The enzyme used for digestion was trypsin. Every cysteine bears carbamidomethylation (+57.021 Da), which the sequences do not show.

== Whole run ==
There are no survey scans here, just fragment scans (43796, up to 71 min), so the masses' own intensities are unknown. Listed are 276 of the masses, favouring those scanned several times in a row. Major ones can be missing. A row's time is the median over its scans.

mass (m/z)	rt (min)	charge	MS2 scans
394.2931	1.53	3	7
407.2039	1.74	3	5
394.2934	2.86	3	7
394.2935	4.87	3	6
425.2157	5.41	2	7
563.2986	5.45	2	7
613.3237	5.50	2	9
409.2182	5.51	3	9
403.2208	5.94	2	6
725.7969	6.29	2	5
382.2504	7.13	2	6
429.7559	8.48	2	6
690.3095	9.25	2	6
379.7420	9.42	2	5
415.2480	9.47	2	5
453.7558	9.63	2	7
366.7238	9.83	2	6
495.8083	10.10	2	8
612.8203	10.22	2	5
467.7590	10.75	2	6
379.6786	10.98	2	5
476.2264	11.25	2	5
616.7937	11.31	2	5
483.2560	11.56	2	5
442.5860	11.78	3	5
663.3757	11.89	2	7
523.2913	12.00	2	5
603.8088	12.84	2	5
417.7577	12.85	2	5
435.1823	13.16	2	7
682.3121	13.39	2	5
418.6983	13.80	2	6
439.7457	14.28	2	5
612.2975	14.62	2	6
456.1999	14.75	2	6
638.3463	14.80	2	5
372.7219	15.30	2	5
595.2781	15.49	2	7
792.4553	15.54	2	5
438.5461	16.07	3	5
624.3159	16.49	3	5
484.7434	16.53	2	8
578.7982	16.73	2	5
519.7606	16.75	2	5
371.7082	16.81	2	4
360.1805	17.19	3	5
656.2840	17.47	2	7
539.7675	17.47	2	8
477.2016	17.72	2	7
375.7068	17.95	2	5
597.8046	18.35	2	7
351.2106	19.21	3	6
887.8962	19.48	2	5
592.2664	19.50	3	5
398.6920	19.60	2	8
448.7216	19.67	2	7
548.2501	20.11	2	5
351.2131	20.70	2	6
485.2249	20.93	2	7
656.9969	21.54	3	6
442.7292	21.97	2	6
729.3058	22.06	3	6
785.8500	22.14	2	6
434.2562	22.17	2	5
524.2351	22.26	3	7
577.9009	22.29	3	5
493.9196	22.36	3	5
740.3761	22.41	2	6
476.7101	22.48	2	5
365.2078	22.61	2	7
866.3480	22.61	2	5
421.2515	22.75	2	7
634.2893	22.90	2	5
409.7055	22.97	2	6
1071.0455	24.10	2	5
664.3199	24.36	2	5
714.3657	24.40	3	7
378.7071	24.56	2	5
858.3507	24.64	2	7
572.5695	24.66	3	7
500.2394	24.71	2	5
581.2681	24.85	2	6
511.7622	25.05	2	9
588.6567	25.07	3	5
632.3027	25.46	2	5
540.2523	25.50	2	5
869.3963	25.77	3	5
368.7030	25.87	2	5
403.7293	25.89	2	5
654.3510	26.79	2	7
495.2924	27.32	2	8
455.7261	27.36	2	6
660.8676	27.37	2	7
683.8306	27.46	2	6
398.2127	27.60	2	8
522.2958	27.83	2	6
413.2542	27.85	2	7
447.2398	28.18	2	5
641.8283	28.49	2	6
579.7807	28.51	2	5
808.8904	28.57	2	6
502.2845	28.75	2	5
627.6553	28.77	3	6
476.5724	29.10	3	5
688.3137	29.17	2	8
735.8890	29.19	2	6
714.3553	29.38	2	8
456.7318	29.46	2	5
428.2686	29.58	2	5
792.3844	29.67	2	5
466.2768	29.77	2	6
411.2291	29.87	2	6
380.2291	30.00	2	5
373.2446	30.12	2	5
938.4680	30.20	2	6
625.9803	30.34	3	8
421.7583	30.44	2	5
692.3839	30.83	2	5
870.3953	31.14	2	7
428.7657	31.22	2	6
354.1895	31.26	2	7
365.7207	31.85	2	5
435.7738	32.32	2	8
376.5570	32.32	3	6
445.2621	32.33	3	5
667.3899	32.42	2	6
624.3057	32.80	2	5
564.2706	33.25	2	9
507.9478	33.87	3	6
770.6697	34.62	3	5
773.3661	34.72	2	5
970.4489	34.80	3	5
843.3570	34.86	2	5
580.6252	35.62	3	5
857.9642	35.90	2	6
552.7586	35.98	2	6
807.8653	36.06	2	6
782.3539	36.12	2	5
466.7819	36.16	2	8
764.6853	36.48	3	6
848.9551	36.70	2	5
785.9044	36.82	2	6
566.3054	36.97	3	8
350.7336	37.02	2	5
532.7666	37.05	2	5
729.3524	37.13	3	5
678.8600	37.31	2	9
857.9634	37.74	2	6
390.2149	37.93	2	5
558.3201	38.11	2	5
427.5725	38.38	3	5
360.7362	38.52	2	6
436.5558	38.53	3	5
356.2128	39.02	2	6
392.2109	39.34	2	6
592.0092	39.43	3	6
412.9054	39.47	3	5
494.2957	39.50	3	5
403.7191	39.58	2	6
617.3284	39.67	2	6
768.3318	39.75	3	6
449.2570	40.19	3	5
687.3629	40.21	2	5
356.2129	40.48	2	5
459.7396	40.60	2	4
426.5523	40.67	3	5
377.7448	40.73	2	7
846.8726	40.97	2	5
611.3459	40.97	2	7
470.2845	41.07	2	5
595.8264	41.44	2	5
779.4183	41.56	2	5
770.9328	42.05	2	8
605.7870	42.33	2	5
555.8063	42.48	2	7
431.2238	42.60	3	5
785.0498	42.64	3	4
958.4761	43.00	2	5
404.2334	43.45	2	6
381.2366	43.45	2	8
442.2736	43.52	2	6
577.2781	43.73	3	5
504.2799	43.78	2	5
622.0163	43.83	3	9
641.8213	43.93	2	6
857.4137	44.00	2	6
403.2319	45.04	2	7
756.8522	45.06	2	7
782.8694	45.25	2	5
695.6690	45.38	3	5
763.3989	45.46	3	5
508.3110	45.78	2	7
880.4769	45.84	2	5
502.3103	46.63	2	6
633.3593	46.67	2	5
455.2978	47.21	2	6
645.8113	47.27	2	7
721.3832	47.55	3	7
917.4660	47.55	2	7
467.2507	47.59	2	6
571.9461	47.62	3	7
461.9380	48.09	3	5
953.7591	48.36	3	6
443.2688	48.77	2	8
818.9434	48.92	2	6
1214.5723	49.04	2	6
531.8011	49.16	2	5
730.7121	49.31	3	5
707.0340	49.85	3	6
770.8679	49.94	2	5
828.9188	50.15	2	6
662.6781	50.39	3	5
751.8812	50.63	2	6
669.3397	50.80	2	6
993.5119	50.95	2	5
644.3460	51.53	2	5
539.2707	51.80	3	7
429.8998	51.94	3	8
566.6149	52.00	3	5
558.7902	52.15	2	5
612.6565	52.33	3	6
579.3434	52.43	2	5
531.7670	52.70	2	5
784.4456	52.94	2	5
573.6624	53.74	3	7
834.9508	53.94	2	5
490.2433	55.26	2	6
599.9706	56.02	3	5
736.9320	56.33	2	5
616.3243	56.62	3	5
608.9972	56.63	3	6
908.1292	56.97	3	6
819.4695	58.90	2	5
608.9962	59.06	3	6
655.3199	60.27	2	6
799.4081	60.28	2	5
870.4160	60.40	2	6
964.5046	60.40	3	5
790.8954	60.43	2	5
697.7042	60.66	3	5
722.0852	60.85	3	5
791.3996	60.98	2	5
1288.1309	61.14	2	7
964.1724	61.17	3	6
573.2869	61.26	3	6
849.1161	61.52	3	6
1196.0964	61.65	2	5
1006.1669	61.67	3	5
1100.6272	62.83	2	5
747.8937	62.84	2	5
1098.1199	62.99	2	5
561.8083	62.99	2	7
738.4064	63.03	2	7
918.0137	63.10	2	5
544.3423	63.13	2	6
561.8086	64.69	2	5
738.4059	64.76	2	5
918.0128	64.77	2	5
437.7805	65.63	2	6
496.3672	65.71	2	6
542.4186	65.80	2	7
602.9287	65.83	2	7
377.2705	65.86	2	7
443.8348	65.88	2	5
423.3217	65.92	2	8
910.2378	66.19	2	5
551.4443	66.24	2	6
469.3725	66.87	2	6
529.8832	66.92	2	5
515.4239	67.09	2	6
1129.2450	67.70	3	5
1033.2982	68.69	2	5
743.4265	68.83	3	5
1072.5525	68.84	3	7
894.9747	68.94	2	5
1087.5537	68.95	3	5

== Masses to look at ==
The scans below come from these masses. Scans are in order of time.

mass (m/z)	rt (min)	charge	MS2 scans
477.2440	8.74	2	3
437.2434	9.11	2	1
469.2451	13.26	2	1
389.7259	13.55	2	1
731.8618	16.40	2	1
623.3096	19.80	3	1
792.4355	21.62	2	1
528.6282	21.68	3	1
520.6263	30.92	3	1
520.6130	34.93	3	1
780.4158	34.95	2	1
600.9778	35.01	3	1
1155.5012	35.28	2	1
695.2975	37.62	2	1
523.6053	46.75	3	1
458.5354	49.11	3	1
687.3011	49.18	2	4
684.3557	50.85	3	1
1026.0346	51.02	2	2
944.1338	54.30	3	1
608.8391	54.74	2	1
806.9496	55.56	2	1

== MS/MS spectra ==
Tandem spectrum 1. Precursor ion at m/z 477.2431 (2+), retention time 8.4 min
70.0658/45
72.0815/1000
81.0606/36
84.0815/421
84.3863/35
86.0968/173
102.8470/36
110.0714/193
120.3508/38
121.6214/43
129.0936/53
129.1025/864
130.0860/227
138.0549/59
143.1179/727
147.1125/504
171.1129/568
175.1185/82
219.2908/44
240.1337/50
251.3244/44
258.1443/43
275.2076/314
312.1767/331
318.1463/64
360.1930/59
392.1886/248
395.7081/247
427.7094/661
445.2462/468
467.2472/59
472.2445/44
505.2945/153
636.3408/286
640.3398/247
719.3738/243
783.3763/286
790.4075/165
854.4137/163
Possible identities:
* VAM[Oxidation]MTEKK [firm]
Annotation: {"imm(V)": 72.08, "imm(K-NH3)": 84.08, "y1-H2O+": 129.10, "y1-NH3+": 130.09, "a2+": 143.12, "y1+": 147.11, "b2+": 171.11, "internal EK-H2O": 240.13, "internal EK": 258.14, "y2+": 275.21, "b3+": 318.15, "y6-CH4SO++": 360.19, "y6++": 392.19, "y7-CH4SO++": 395.71, "y7++": 427.71, "p-CH4SO++": 445.25, "y4+": 505.29, "y5+": 636.34, "y6-CH4SO+": 719.37, "y6+": 783.38, "y7-CH4SO+": 790.41, "y7+": 854.41}

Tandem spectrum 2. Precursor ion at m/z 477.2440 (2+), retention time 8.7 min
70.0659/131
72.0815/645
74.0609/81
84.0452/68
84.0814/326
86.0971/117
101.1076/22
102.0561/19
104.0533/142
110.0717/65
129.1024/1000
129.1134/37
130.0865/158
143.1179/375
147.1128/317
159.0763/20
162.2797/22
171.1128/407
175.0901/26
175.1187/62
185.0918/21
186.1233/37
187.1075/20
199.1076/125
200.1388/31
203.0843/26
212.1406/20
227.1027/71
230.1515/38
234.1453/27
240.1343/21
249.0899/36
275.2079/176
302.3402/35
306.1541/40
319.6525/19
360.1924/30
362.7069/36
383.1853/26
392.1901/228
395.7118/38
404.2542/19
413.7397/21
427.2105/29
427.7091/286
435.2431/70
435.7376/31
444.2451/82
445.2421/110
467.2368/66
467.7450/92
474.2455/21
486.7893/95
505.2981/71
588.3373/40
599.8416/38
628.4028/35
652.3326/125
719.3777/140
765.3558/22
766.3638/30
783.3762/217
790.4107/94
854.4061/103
Same precursor as scan 1 and at about the same time. A modification may sit on another residue here, which would move the fragments between the two sites. Shared peaks include that scan's b2+, y1+, y2+, y4+, y6+, y6++, y7+ and y7++.
Possible identities:
* VAMM[Oxidation]TEKK [firm]
Annotation: {"imm(V)": 72.08, "imm(T)": 74.06, "imm(E-H2O)": 84.05, "imm(K-NH3)": 84.08, "imm(K)": 101.11, "imm(E)": 102.06, "imm(M)": 104.05, "y1-H2O+": 129.10, "y1-NH3+": 130.09, "a2+": 143.12, "y1+": 147.11, "b2+": 171.11, "internal AM-CO": 175.09, "internal AM": 203.08, "internal M[Oxidation]T": 249.09, "y2+": 275.21, "y6-CH4SO++": 360.19, "y6-H2O++": 383.19, "y6++": 392.19, "y7-CH4SO++": 395.71, "y3+": 404.25, "y7++": 427.71, "p-CH4SO++": 445.24, "y4+": 505.30, "y5-CH4SO+": 588.34, "y5+": 652.33, "y6-CH4SO+": 719.38, "y6+": 783.38, "y7-CH4SO+": 790.41, "y7+": 854.41}

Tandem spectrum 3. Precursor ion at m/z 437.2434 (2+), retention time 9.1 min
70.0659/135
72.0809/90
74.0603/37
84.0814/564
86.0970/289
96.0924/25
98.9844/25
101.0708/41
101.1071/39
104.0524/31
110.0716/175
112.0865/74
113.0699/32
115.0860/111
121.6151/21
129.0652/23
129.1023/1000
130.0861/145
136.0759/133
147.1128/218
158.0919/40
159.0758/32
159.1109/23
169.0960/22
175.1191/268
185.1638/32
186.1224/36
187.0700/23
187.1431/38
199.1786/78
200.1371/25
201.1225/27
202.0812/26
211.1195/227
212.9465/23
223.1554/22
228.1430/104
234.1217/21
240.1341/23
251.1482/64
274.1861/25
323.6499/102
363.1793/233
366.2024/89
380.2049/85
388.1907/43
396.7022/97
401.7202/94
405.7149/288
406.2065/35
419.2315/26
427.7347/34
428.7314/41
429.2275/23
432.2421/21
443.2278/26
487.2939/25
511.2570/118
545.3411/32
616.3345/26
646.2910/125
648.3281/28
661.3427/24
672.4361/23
Possible identities: not identified

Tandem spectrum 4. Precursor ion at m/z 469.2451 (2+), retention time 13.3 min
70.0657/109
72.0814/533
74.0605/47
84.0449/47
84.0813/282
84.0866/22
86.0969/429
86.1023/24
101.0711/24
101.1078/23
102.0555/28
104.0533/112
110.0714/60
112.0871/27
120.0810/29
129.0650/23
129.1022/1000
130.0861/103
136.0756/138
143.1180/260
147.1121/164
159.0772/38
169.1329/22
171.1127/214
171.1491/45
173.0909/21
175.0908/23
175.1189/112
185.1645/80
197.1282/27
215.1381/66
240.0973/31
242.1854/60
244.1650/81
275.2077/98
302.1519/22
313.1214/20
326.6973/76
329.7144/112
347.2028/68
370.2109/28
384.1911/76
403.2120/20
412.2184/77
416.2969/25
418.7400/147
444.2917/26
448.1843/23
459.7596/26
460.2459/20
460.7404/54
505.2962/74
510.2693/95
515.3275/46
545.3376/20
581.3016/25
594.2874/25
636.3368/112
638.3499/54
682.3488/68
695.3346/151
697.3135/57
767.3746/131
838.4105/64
Against scan 1, this peptide measures about 16.00 Da lighter. Shared peaks include scan 1's b2+, y1+, y2+, y4+ and y5+. Shifted by that mass, divided by the ion's charge: scan 1's b3+ to 302.15, y6+ to 767.37, y6++ to 384.19, y7+ to 838.41.
Possible identities:
* VAMMTEKK [firm]
Annotation: {"imm(V)": 72.08, "imm(T)": 74.06, "imm(E-H2O)": 84.04, "imm(K-NH3)": 84.08, "imm(K)": 101.11, "imm(E)": 102.06, "imm(M)": 104.05, "y1-H2O+": 129.10, "y1-NH3+": 130.09, "a2+": 143.12, "y1+": 147.11, "b2+": 171.11, "y2+": 275.21, "b3+": 302.15, "y6++": 384.19, "y4+": 505.30, "y5+": 636.34, "y6+": 767.37, "y7+": 838.41}

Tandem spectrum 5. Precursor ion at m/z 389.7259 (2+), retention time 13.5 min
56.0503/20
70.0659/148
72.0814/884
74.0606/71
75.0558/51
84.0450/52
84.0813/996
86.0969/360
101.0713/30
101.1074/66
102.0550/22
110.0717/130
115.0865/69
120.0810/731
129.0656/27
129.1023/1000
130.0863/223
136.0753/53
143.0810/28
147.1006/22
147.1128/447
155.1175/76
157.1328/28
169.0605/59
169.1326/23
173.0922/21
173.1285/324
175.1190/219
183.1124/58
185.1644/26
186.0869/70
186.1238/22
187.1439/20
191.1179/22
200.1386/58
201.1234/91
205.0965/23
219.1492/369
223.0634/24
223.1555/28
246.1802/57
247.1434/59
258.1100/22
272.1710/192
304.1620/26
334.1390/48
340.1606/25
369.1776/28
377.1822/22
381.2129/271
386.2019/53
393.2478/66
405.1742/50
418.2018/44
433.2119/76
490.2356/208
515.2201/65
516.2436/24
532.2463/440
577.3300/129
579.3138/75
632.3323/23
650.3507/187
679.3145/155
Possible identities:
* KAADFVK [firm]
Annotation: {"imm(V)": 72.08, "imm(K-NH3)": 84.08, "a1+": 101.11, "imm(F)": 120.08, "y1-H2O+": 129.10, "y1-NH3+": 130.09, "y1+": 147.11, "b2-NH3+": 183.11, "b2+": 200.14, "y2+": 246.18, "internal ADF": 334.14, "b4-NH3+": 369.18, "p-NH3++": 381.21, "b4+": 386.20, "y3+": 393.25, "internal AADF": 405.17, "b5-NH3+": 516.24, "y5+": 579.31, "b6+": 632.33, "y6+": 650.35}

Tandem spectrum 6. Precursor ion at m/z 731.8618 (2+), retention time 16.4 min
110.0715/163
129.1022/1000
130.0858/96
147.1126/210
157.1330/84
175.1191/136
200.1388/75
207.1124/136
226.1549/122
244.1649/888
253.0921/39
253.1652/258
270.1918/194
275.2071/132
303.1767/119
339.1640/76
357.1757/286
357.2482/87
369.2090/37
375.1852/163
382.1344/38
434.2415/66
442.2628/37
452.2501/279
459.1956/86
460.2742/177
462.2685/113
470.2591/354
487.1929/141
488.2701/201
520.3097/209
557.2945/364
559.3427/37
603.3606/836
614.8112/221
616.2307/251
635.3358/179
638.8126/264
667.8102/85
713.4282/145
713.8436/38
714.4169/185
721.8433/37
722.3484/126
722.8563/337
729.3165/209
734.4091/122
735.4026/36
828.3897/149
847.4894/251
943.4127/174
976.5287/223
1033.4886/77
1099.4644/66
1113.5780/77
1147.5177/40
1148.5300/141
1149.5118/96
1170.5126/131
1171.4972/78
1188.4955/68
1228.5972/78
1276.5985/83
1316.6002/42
Possible identities:
* AYDHELVDSSAKK [firm]
Annotation: {"imm(H)": 110.07, "y1-H2O+": 129.10, "y1-NH3+": 130.09, "y1+": 147.11, "a2+": 207.11, "y2+": 275.21, "internal DHE": 382.13, "a4+": 459.20, "b4+": 487.19, "y5+": 520.31, "y10++": 557.29, "y11++": 614.81, "b5+": 616.23, "y6+": 635.34, "p-H2O++": 722.86, "b6+": 729.32, "y7+": 734.41, "b7+": 828.39, "y8+": 847.49, "b8+": 943.41, "y9+": 976.53, "b10-H2O+": 1099.46, "y10+": 1113.58, "b11-H2O+": 1170.51, "b11+": 1188.50, "y11+": 1228.60, "b12+": 1316.60}

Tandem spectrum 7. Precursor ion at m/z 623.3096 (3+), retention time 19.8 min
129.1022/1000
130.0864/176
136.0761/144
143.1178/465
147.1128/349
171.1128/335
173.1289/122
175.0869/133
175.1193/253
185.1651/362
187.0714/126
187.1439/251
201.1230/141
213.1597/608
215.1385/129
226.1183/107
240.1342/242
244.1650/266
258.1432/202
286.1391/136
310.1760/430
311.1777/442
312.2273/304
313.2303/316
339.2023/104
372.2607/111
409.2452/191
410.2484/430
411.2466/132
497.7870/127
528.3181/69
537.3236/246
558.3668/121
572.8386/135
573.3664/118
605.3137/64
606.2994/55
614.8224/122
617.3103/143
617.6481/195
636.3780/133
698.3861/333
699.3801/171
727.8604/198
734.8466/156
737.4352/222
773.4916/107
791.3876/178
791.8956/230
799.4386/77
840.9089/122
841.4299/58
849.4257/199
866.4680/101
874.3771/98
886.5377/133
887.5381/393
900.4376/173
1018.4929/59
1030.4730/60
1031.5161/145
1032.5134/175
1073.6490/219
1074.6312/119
Possible identities:
* GEVITAKDKEYEAEER picked at isotope +1 [speculative]
* GEVNTYM[Oxidation]VRGYYSGKK [speculative]
The fragments do not clearly separate these candidates.
Annotation under the best match: {"imm(Y)": 136.08, "y1+": 175.12, "b2+": 187.07, "a3+": 258.14, "b3+": 286.14, "y12++": 734.85, "y13++": 791.39, "y13++ iso1": 791.90, "y14++": 840.91}

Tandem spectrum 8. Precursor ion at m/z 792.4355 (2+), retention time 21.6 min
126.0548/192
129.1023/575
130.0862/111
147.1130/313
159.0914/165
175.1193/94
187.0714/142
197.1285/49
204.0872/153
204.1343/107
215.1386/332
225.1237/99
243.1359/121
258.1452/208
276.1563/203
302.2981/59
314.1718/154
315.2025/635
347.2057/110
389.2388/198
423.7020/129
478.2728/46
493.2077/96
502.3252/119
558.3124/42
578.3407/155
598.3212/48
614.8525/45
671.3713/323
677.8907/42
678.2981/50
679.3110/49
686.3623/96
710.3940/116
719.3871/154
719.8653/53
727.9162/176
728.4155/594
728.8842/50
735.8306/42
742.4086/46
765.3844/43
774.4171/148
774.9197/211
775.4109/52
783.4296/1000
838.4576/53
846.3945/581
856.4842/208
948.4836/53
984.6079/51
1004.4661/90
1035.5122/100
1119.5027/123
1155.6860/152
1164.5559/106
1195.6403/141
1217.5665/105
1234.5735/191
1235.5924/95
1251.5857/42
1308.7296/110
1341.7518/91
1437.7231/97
Possible identities:
* ELGEGNKKPEILEK [firm]
Annotation: {"y1-H2O+": 129.10, "y1-NH3+": 130.09, "y1+": 147.11, "internal GE": 187.07, "a2+": 215.14, "b2-H2O+": 225.12, "b2+": 243.14, "y2-H2O+": 258.15, "y2+": 276.16, "y3+": 389.24, "y4+": 502.33, "y10++": 578.34, "b11++": 598.32, "y12++": 671.37, "b13++": 719.39, "y13++": 727.92, "y6+": 728.42, "p-H2O++": 783.43, "b8-H2O+": 838.46, "y8+": 984.61, "y10+": 1155.69, "b11+": 1195.64, "b12+": 1308.73, "y12+": 1341.75}

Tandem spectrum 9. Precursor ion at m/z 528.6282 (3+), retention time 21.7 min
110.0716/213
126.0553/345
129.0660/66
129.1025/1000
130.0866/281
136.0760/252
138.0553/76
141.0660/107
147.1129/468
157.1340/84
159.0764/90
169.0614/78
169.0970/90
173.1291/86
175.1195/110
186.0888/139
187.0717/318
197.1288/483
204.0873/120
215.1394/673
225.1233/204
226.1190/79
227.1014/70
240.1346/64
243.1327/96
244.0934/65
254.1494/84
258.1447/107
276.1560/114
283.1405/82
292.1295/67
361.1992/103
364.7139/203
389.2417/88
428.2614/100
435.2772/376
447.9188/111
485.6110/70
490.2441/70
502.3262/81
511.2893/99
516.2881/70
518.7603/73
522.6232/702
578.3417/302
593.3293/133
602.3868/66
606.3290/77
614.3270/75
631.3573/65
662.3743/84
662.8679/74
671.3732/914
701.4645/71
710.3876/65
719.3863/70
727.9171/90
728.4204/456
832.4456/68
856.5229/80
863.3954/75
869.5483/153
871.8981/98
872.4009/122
The same neutral mass as scan 8, in a different charge state and at about the same time. The peaks in common include scan 8's y1+, y2+, y3+, y4+, y6+, y10++, y12++ and y13++.
Possible identities:
* ELGEGNKKPEILEK [firm]
Annotation: {"y1-H2O+": 129.10, "y1-NH3+": 130.09, "y1+": 147.11, "internal GE-CO": 159.08, "internal GE-H2O": 169.06, "internal GE": 187.07, "a2+": 215.14, "b2-H2O+": 225.12, "internal PE": 227.10, "b2+": 243.13, "internal GEG": 244.09, "y2-H2O+": 258.14, "y2+": 276.16, "y6++": 364.71, "y3+": 389.24, "internal GNKK": 428.26, "y12+++": 447.92, "y13+++": 485.61, "y4+": 502.33, "p-H2O+++": 522.62, "y10++": 578.34, "y12-H2O++": 662.37, "y12-NH3++": 662.87, "y12++": 671.37, "b13++": 719.39, "y13++": 727.92, "y6+": 728.42, "y7+": 856.52}

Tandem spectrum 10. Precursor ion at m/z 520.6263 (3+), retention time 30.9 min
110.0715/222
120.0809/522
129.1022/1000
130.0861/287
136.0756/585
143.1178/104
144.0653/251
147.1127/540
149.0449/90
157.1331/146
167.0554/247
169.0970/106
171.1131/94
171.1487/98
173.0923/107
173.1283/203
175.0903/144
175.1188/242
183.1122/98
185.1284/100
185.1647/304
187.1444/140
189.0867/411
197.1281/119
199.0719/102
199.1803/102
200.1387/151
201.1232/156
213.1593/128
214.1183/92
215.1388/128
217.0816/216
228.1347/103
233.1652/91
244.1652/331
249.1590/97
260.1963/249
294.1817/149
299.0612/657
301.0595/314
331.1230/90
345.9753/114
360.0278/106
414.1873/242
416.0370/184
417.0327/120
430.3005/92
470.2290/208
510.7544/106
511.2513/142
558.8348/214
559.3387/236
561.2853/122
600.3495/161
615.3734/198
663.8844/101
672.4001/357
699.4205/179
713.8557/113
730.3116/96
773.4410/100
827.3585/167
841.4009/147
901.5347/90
Possible identities:
* DTNLSKKDVEAVLK [firm]
Annotation: {"y1-H2O+": 129.10, "y1-NH3+": 130.09, "y1+": 147.11, "a2+": 189.09, "b2-H2O+": 199.07, "b2+": 217.08, "y2+": 260.20, "b3+": 331.12, "y4+": 430.30, "y10++": 558.83, "y5+": 559.34, "y11++": 615.37, "y12-NH3++": 663.88, "y12++": 672.40, "y7+": 773.44, "y8+": 901.53}

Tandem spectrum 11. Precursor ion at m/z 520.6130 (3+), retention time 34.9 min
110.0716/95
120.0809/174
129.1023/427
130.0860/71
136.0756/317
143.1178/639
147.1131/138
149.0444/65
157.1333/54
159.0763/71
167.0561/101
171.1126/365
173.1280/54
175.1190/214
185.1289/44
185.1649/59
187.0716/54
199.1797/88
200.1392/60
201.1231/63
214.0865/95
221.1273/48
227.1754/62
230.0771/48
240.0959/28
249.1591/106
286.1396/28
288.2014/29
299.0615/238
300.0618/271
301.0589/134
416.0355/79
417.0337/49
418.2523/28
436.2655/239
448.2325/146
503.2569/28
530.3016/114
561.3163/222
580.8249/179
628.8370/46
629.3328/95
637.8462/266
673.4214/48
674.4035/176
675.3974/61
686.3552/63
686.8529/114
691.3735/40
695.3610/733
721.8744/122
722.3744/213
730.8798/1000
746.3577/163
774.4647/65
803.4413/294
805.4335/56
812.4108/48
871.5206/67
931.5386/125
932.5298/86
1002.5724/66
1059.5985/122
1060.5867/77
Possible identities:
* VADNTGAKEILCIR [firm]
Annotation: {"a2+": 143.12, "internal TG": 159.08, "b2+": 171.11, "y1+": 175.12, "internal AD": 187.07, "internal IL-CO": 199.18, "internal AK": 200.14, "internal IL": 227.18, "internal DN": 230.08, "b3+": 286.14, "y2+": 288.20, "y3+": 448.23, "y9++": 530.30, "y4+": 561.32, "y10++": 580.82, "y11-H2O++": 628.84, "y11-NH3++": 629.33, "y11++": 637.85, "y5+": 674.40, "y12-H2O++": 686.36, "y12-NH3++": 686.85, "y12++": 695.36, "y13-H2O++": 721.87, "y13-H2O++ iso1": 722.37, "y13++": 730.88, "y6+": 803.44, "y7+": 931.54, "y8+": 1002.57, "y9+": 1059.60}

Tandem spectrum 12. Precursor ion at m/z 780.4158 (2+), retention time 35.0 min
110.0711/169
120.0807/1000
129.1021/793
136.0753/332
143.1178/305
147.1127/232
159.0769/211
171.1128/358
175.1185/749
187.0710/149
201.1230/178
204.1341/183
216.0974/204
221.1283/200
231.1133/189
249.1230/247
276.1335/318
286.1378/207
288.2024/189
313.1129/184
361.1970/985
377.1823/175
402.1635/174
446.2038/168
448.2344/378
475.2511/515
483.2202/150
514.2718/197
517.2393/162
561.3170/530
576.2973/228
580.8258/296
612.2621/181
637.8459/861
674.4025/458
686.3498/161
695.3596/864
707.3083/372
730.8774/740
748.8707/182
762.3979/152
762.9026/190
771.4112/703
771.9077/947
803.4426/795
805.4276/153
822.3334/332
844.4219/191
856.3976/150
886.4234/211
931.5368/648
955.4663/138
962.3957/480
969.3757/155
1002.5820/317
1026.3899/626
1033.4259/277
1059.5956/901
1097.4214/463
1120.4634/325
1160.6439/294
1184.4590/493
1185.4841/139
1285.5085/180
Same neutral mass as scan 11, at another charge and at about the same time. Recurring here: that scan's y6+, y7+, y8+, y9+, y10++, y11++, y12++ and y13++.
Possible identities:
* VADNTGAKEILCIR [firm]
Annotation: {"a2+": 143.12, "internal TG": 159.08, "b2+": 171.11, "y1+": 175.12, "internal AD": 187.07, "internal NT": 216.10, "b3+": 286.14, "y2+": 288.20, "internal ADNT": 402.16, "y3+": 448.23, "b5-H2O+": 483.22, "y4+": 561.32, "y10++": 580.83, "b7-NH3+": 612.26, "y11++": 637.85, "y5+": 674.40, "y12-H2O++": 686.35, "y12++": 695.36, "y13++": 730.88, "p-H2O++": 771.41, "p-H2O++ iso1": 771.91, "y6+": 803.44, "b9+": 886.42, "y7+": 931.54, "y8+": 1002.58, "y9+": 1059.60, "y10+": 1160.64}
Likely interfering peptide: GAFTSAGM[Oxidation]DGSSDWR (2+), giving b3+ 276.13, y2+ 361.20, b4+ 377.18, y6+ 707.31, y7+ 822.33, y8+ 969.38, y9+ 1026.39, y11+ 1184.46, y12+ 1285.51

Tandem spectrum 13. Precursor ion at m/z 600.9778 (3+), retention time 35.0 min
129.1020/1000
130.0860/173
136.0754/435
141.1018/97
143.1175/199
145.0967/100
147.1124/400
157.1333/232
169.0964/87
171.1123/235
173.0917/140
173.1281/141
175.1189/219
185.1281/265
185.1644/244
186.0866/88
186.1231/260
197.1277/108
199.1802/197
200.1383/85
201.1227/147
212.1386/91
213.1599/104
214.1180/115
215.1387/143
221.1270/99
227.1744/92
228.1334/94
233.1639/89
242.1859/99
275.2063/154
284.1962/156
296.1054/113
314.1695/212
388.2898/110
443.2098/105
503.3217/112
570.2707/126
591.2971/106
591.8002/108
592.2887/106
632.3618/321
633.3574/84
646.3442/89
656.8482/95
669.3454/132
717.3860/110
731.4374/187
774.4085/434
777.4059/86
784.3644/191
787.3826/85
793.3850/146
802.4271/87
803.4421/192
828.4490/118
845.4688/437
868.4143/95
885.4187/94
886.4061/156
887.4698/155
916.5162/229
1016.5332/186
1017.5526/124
Possible identities:
* M[Oxidation]KFFVDTANVEDIKK [firm]
Annotation: {"y1-H2O+": 129.10, "y1-NH3+": 130.09, "y1+": 147.11, "b2-CH4SO+": 212.14, "y2+": 275.21, "y3+": 388.29, "b7++": 443.21, "y4+": 503.32, "b4+": 570.27, "y5+": 632.36, "b5+": 669.35, "y6+": 731.44, "b6+": 784.36, "y7-NH3+": 828.45, "y7+": 845.47, "b7+": 885.42, "y8+": 916.52, "y9+": 1017.55}

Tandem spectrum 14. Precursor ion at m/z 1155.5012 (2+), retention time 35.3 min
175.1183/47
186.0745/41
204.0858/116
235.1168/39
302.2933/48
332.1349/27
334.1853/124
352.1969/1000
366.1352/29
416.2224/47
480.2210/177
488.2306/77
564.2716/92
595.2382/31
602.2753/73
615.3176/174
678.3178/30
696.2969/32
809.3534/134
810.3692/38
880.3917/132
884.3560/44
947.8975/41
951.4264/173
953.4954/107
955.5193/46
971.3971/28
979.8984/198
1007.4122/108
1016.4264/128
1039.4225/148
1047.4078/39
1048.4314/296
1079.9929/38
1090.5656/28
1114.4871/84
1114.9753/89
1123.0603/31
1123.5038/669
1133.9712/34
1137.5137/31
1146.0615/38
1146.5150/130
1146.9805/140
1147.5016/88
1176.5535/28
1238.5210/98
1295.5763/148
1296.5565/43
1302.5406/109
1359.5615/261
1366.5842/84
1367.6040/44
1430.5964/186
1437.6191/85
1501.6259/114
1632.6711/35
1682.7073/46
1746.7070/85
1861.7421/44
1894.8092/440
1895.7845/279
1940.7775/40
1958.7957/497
Possible identities:
* TLHPDNMAAGPASYGMTDTM[Oxidation]GR [firm]
Annotation: {"y1+": 175.12, "internal HP": 235.12, "b3-H2O+": 334.19, "b3+": 352.20, "y4-CH4SO+": 416.22, "y4+": 480.22, "b5+": 564.27, "b6+": 678.32, "y6+": 696.30, "b7+": 809.35, "b8+": 880.39, "y8+": 884.36, "y19-CH4SO++": 947.90, "b9+": 951.43, "y19-NH3++": 971.40, "y19++": 979.90, "y20-CH4SO++": 1016.43, "y20-H2O++": 1039.42, "y9+": 1047.41, "y20++": 1048.43, "p-CH4SO++": 1123.50, "p-NH3++": 1146.98, "b12+": 1176.55, "y12+": 1302.54, "y13+": 1359.56, "y14+": 1430.60, "y15+": 1501.63, "y16+": 1632.67, "y17-CH4SO+": 1682.71, "y17+": 1746.71, "y18+": 1861.74, "y19-H2O+": 1940.78, "y19+": 1958.80}

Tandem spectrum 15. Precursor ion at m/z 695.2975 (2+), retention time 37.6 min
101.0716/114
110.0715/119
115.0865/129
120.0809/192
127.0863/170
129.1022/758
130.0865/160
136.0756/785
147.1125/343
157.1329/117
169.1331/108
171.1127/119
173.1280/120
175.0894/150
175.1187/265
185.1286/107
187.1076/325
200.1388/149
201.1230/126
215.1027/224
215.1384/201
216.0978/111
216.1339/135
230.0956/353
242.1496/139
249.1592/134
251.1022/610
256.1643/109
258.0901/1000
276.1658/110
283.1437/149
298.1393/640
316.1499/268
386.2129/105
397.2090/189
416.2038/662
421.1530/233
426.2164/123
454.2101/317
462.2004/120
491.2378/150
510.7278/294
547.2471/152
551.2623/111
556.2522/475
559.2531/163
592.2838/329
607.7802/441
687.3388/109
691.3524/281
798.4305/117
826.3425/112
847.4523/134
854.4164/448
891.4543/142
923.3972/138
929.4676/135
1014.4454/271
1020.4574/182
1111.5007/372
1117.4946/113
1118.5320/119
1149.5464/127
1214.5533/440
Possible identities:
* DYPCYVTGW[Oxidation]GR [fair]
Annotation: {"imm(Y)": 136.08, "y1+": 175.12, "a2+": 251.10, "y3-H2O+": 416.20, "internal YPC": 421.15, "y4+": 491.24, "y9-H2O++": 547.25, "y9++": 556.25, "y5+": 592.28, "y6+": 691.35, "y7+": 854.42, "y8+": 1014.45, "y9+": 1111.50}

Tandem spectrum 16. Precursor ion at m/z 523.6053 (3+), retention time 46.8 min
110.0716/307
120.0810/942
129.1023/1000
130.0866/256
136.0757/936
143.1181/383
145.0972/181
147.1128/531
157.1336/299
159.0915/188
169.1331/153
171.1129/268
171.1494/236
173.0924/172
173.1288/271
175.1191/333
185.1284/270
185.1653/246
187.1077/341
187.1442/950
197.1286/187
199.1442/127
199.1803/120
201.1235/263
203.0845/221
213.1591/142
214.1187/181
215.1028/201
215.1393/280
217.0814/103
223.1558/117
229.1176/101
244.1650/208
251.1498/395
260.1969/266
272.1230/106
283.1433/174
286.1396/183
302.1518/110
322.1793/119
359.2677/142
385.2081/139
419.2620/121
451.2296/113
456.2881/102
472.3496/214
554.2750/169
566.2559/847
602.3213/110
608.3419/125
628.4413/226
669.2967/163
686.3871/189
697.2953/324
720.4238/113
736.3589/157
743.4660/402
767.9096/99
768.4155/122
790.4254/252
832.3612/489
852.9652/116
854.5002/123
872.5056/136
Possible identities:
* HLEADMEDGVLVIK [firm]
Annotation: {"imm(H)": 110.07, "y1-H2O+": 129.10, "y1-NH3+": 130.09, "y1+": 147.11, "a2+": 223.16, "b2+": 251.15, "y2+": 260.20, "internal DGV": 272.12, "y3+": 359.27, "internal DGVL": 385.21, "b4+": 451.23, "y4+": 472.35, "b5+": 566.26, "y6+": 628.44, "b6+": 697.30, "y7+": 743.47, "y8-H2O+": 854.50, "y8+": 872.51}

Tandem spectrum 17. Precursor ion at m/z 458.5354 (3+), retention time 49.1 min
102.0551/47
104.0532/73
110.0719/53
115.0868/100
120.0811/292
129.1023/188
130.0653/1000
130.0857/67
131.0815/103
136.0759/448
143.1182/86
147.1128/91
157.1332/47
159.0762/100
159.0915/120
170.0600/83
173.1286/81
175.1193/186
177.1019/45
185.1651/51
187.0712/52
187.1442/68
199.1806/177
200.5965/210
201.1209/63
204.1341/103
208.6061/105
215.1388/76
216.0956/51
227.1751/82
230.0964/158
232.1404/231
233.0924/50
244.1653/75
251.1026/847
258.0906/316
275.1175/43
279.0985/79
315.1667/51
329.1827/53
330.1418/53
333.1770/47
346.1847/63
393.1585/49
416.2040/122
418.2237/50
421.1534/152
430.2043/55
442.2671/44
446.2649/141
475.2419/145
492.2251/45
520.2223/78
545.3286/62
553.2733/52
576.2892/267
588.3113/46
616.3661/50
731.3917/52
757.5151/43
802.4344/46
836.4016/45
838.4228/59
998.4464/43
Possible identities:
* DYPCYVTGWGR [firm]
Annotation: {"imm(Y)": 136.08, "imm(W)": 159.09, "y1+": 175.12, "y2+": 232.14, "a2+": 251.10, "b2+": 279.10, "y3+": 418.22, "internal YPC": 421.15, "y4+": 475.24, "internal PCYV": 520.22, "y5+": 576.29, "y7+": 838.42, "y8+": 998.45}

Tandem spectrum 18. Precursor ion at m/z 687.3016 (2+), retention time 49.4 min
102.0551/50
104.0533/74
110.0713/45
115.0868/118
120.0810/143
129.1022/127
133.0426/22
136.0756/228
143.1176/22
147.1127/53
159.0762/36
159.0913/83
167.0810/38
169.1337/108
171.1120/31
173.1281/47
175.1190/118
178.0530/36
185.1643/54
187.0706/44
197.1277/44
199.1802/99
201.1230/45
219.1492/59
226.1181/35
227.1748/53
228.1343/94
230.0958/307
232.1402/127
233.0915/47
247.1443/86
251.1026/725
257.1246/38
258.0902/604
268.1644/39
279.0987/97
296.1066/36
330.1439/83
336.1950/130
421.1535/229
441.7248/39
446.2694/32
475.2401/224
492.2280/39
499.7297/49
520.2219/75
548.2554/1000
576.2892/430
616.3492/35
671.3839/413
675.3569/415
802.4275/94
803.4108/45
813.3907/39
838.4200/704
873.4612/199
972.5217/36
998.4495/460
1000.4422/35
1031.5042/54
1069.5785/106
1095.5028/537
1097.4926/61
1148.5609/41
Same neutral mass as scan 17, in a different charge state and at about the same time. Recurring here: that scan's b2+, y1+, y2+, y4+, y5+, y7+ and y8+.
Possible identities:
* DYPCYVTGWGR [firm]
Annotation: {"imm(C(cam))": 133.04, "imm(Y)": 136.08, "internal TG": 159.08, "imm(W)": 159.09, "internal VT-CO": 173.13, "y1+": 175.12, "internal VT": 201.12, "internal PC-CO": 230.10, "y2+": 232.14, "a2+": 251.10, "internal PC": 258.09, "b2+": 279.10, "internal YPC": 421.15, "y4+": 475.24, "y8++": 499.73, "internal PCYV": 520.22, "y9++": 548.26, "y5+": 576.29, "y6+": 675.36, "y7+": 838.42, "y8+": 998.45, "y9+": 1095.50}

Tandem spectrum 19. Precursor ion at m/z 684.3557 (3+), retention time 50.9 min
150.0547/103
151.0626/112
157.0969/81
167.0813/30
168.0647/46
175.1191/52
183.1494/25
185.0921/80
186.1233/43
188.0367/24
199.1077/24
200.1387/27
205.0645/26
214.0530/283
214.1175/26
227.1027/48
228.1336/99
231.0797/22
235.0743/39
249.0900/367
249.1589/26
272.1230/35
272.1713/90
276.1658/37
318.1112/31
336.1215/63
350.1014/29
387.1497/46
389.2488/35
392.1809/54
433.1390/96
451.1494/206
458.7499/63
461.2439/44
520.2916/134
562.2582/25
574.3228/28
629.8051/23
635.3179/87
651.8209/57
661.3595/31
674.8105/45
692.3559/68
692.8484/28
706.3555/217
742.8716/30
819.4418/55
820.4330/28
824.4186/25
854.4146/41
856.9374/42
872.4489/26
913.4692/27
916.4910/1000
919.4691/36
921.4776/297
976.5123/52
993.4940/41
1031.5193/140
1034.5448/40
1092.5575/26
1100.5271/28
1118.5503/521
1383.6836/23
Possible identities:
* NVQGYPSTAVLPYSQALSR [good]
Annotation: {"y1+": 175.12, "a2+": 186.12, "b2+": 214.12, "y8++": 461.24, "b5+": 562.26, "y5+": 574.32, "y6+": 661.36, "y7+": 824.42, "y17++": 919.47, "y8+": 921.48, "y9+": 1034.54}
Likely interfering peptide: TM[Oxidation]SDPIADMLTR (2+), giving b2+ 249.09, y2+ 276.17, b3+ 336.12, y3+ 389.25, b4+ 451.15, y4+ 520.29, y5+ 635.32, y6+ 706.36, y8+ 916.49, y9+ 1031.52, y10+ 1118.55

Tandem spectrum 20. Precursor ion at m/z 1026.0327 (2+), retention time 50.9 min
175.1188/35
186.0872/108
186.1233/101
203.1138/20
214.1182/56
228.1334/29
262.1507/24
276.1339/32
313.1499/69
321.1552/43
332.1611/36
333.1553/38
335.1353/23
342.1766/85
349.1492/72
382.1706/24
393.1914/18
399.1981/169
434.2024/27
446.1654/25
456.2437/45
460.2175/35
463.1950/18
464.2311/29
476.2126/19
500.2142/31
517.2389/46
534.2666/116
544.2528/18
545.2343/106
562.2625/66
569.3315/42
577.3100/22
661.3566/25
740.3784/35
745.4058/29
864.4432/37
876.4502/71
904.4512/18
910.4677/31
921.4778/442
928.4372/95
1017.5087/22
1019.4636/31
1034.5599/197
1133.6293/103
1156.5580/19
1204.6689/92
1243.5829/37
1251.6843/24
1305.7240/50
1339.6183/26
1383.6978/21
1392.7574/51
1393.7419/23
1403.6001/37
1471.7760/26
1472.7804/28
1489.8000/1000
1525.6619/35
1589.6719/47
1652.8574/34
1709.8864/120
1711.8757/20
The same neutral mass as scan 19, at another charge and at about the same time. Recurring here: that scan's b2+, b5+, y1+, y6+, y8+ and y9+.
Possible identities:
* NVQGYPSTAVLPYSQALSR [firm]
Annotation: {"y1+": 175.12, "internal QG": 186.09, "a2+": 186.12, "b2+": 214.12, "internal VQ": 228.13, "y2+": 262.15, "b3+": 342.18, "internal QGY": 349.15, "b4-NH3+": 382.17, "b4+": 399.20, "internal PSTAV": 456.24, "internal PYSQ": 476.21, "a5+": 534.27, "b5-H2O+": 544.25, "b5-NH3+": 545.23, "b5+": 562.26, "internal PSTAVL": 569.33, "y6+": 661.36, "y14++": 745.41, "y8-NH3+": 904.45, "y17-H2O++": 910.47, "y8+": 921.48, "b10+": 1017.51, "y9+": 1034.56, "y10+": 1133.63, "y11+": 1204.67, "y12+": 1305.72, "y13+": 1392.76, "y14-H2O+": 1471.78, "y14-NH3+": 1472.78, "y14+": 1489.80, "y15+": 1652.86, "y16+": 1709.89}

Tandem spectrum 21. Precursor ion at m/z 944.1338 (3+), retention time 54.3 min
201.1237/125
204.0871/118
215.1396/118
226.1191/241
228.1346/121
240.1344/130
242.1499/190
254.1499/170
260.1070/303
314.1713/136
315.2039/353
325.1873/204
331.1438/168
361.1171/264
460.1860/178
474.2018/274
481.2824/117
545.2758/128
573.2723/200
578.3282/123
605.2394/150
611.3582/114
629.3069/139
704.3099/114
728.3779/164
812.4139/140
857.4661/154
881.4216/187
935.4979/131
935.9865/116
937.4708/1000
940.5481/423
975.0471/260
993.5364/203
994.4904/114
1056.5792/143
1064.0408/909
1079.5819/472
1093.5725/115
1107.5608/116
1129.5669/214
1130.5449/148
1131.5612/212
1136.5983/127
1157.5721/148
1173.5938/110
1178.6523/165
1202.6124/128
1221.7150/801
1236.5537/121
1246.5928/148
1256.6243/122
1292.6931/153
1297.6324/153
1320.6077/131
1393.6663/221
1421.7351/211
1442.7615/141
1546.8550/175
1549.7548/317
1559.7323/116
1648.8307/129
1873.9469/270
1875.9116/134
Possible identities:
* VCAELMPGVPQVGVFDTAFHQTMPAK [firm]
Annotation: {"y2-NH3+": 201.12, "internal PGV": 254.15, "b2+": 260.11, "internal AEL": 314.17, "y3+": 315.20, "internal VPQ": 325.19, "b3+": 331.14, "internal CAE": 361.12, "b4+": 460.19, "internal CAEL": 474.20, "internal PQVGV": 481.28, "a5+": 545.28, "b5+": 573.27, "internal PGVPQV": 578.33, "b6+": 704.31, "y7+": 812.41, "y17++": 937.47, "y20++": 1064.04, "y21++": 1129.57, "y10+": 1131.56, "y11+": 1246.59, "y12+": 1393.67, "y14+": 1549.75, "y15+": 1648.83, "y17+": 1873.95}

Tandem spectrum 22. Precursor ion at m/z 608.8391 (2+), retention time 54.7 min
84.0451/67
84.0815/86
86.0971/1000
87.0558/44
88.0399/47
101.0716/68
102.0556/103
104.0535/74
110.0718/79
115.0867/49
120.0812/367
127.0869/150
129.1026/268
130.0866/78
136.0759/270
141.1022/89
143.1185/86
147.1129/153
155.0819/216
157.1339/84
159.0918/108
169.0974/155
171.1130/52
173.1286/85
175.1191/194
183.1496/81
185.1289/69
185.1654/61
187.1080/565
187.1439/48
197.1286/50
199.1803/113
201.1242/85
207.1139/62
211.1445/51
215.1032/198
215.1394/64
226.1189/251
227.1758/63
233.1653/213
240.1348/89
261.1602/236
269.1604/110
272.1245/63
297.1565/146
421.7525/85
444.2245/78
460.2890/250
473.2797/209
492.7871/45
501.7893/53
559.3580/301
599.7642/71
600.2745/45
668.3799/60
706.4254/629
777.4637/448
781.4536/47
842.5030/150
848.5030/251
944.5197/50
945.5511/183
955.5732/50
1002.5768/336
Possible identities:
* DVGPAAFVTALR [firm]
Annotation: {"imm(L/I)": 86.10, "a1+": 88.04, "imm(F)": 120.08, "internal GP-CO": 127.09, "internal PA-CO": 141.10, "internal GP": 155.08, "internal AL-CO": 157.13, "internal PA": 169.10, "internal VT-CO": 173.13, "y1+": 175.12, "internal AL": 185.13, "a2+": 187.11, "internal VT": 201.12, "b2+": 215.10, "internal GPA": 226.12, "internal PAA": 240.13, "b3+": 272.12, "internal GPAA": 297.16, "y4+": 460.29, "y9++": 473.28, "y10-H2O++": 492.79, "y10++": 501.79, "y5+": 559.36, "y6+": 706.43, "y7+": 777.46, "y8+": 848.50, "y9+": 945.55, "y10+": 1002.58}

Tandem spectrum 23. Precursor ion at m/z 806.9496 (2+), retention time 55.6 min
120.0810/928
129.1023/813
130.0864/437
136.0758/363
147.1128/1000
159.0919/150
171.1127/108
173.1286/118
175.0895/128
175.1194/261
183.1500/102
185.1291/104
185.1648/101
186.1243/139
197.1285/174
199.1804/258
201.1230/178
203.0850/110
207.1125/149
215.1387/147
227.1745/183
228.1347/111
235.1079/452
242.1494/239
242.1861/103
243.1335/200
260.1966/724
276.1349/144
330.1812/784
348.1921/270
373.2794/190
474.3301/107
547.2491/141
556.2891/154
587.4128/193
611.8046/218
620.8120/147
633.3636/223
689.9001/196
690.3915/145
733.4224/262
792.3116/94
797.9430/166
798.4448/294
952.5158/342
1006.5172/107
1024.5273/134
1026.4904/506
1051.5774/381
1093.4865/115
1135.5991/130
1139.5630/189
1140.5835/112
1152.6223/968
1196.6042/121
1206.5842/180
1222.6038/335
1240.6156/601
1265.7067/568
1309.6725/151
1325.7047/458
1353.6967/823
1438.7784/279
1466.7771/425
Possible identities:
* FSILTVNNDITLLK with a sodium ion in place of a proton (+21.982 Da); the site is not settled [good]
Annotation: {"imm(F)": 120.08, "y1-H2O+": 129.10, "y1-NH3+": 130.09, "y1+": 147.11, "internal SI-CO": 173.13, "internal LT-H2O": 197.13, "internal IL-CO": 199.18, "internal SI": 201.12, "a2+": 207.11, "internal LT": 215.14, "internal IL": 227.17, "b2+": 235.11, "y2-H2O+": 242.19, "y2+": 260.20, "b3-H2O+": 330.18, "b3+": 348.19, "y3+": 373.28, "y4+": 474.33, "y5+": 587.41, "y11++": 633.36, "y12++": 689.90, "y13++": 733.42, "p-H2O++": 797.94, "p-NH3++": 798.44, "y8+": 952.52, "b9+": 1026.49, "y9+": 1051.58, "y10-NH3+": 1135.60, "b10+": 1139.56, "y10+": 1152.62, "b11-H2O+": 1222.60, "b11+": 1240.62, "y11+": 1265.71, "a12+": 1325.70, "b12+": 1353.70, "b13+": 1466.78}

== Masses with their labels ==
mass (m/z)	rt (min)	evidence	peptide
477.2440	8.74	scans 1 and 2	VAMM[Oxidation]TEKK
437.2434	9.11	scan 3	unassigned
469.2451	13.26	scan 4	VAMMTEKK
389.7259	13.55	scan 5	KAADFVK
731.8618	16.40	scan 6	AYDHELVDSSAKK
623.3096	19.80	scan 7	GEVITAKDKEYEAEER picked at isotope +1 (only a guess)
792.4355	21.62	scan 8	ELGEGNKKPEILEK
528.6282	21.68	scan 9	ELGEGNKKPEILEK
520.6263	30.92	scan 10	DTNLSKKDVEAVLK
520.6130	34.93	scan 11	VADNTGAKEILCIR
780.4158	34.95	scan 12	VADNTGAKEILCIR
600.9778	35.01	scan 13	M[Oxidation]KFFVDTANVEDIKK
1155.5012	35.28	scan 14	TLHPDNMAAGPASYGMTDTM[Oxidation]GR
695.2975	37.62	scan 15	DYPCYVTGW[Oxidation]GR (uncertain)
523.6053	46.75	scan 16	HLEADMEDGVLVIK
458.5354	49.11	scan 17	DYPCYVTGWGR
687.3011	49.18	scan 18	DYPCYVTGWGR
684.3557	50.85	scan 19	NVQGYPSTAVLPYSQALSR
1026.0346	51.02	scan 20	NVQGYPSTAVLPYSQALSR
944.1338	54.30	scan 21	VCAELMPGVPQVGVFDTAFHQTMPAK
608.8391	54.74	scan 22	DVGPAAFVTALR
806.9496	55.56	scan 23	FSILTVNNDITLLK, carrying a sodium ion in place of a proton (+21.982 Da) at an undetermined site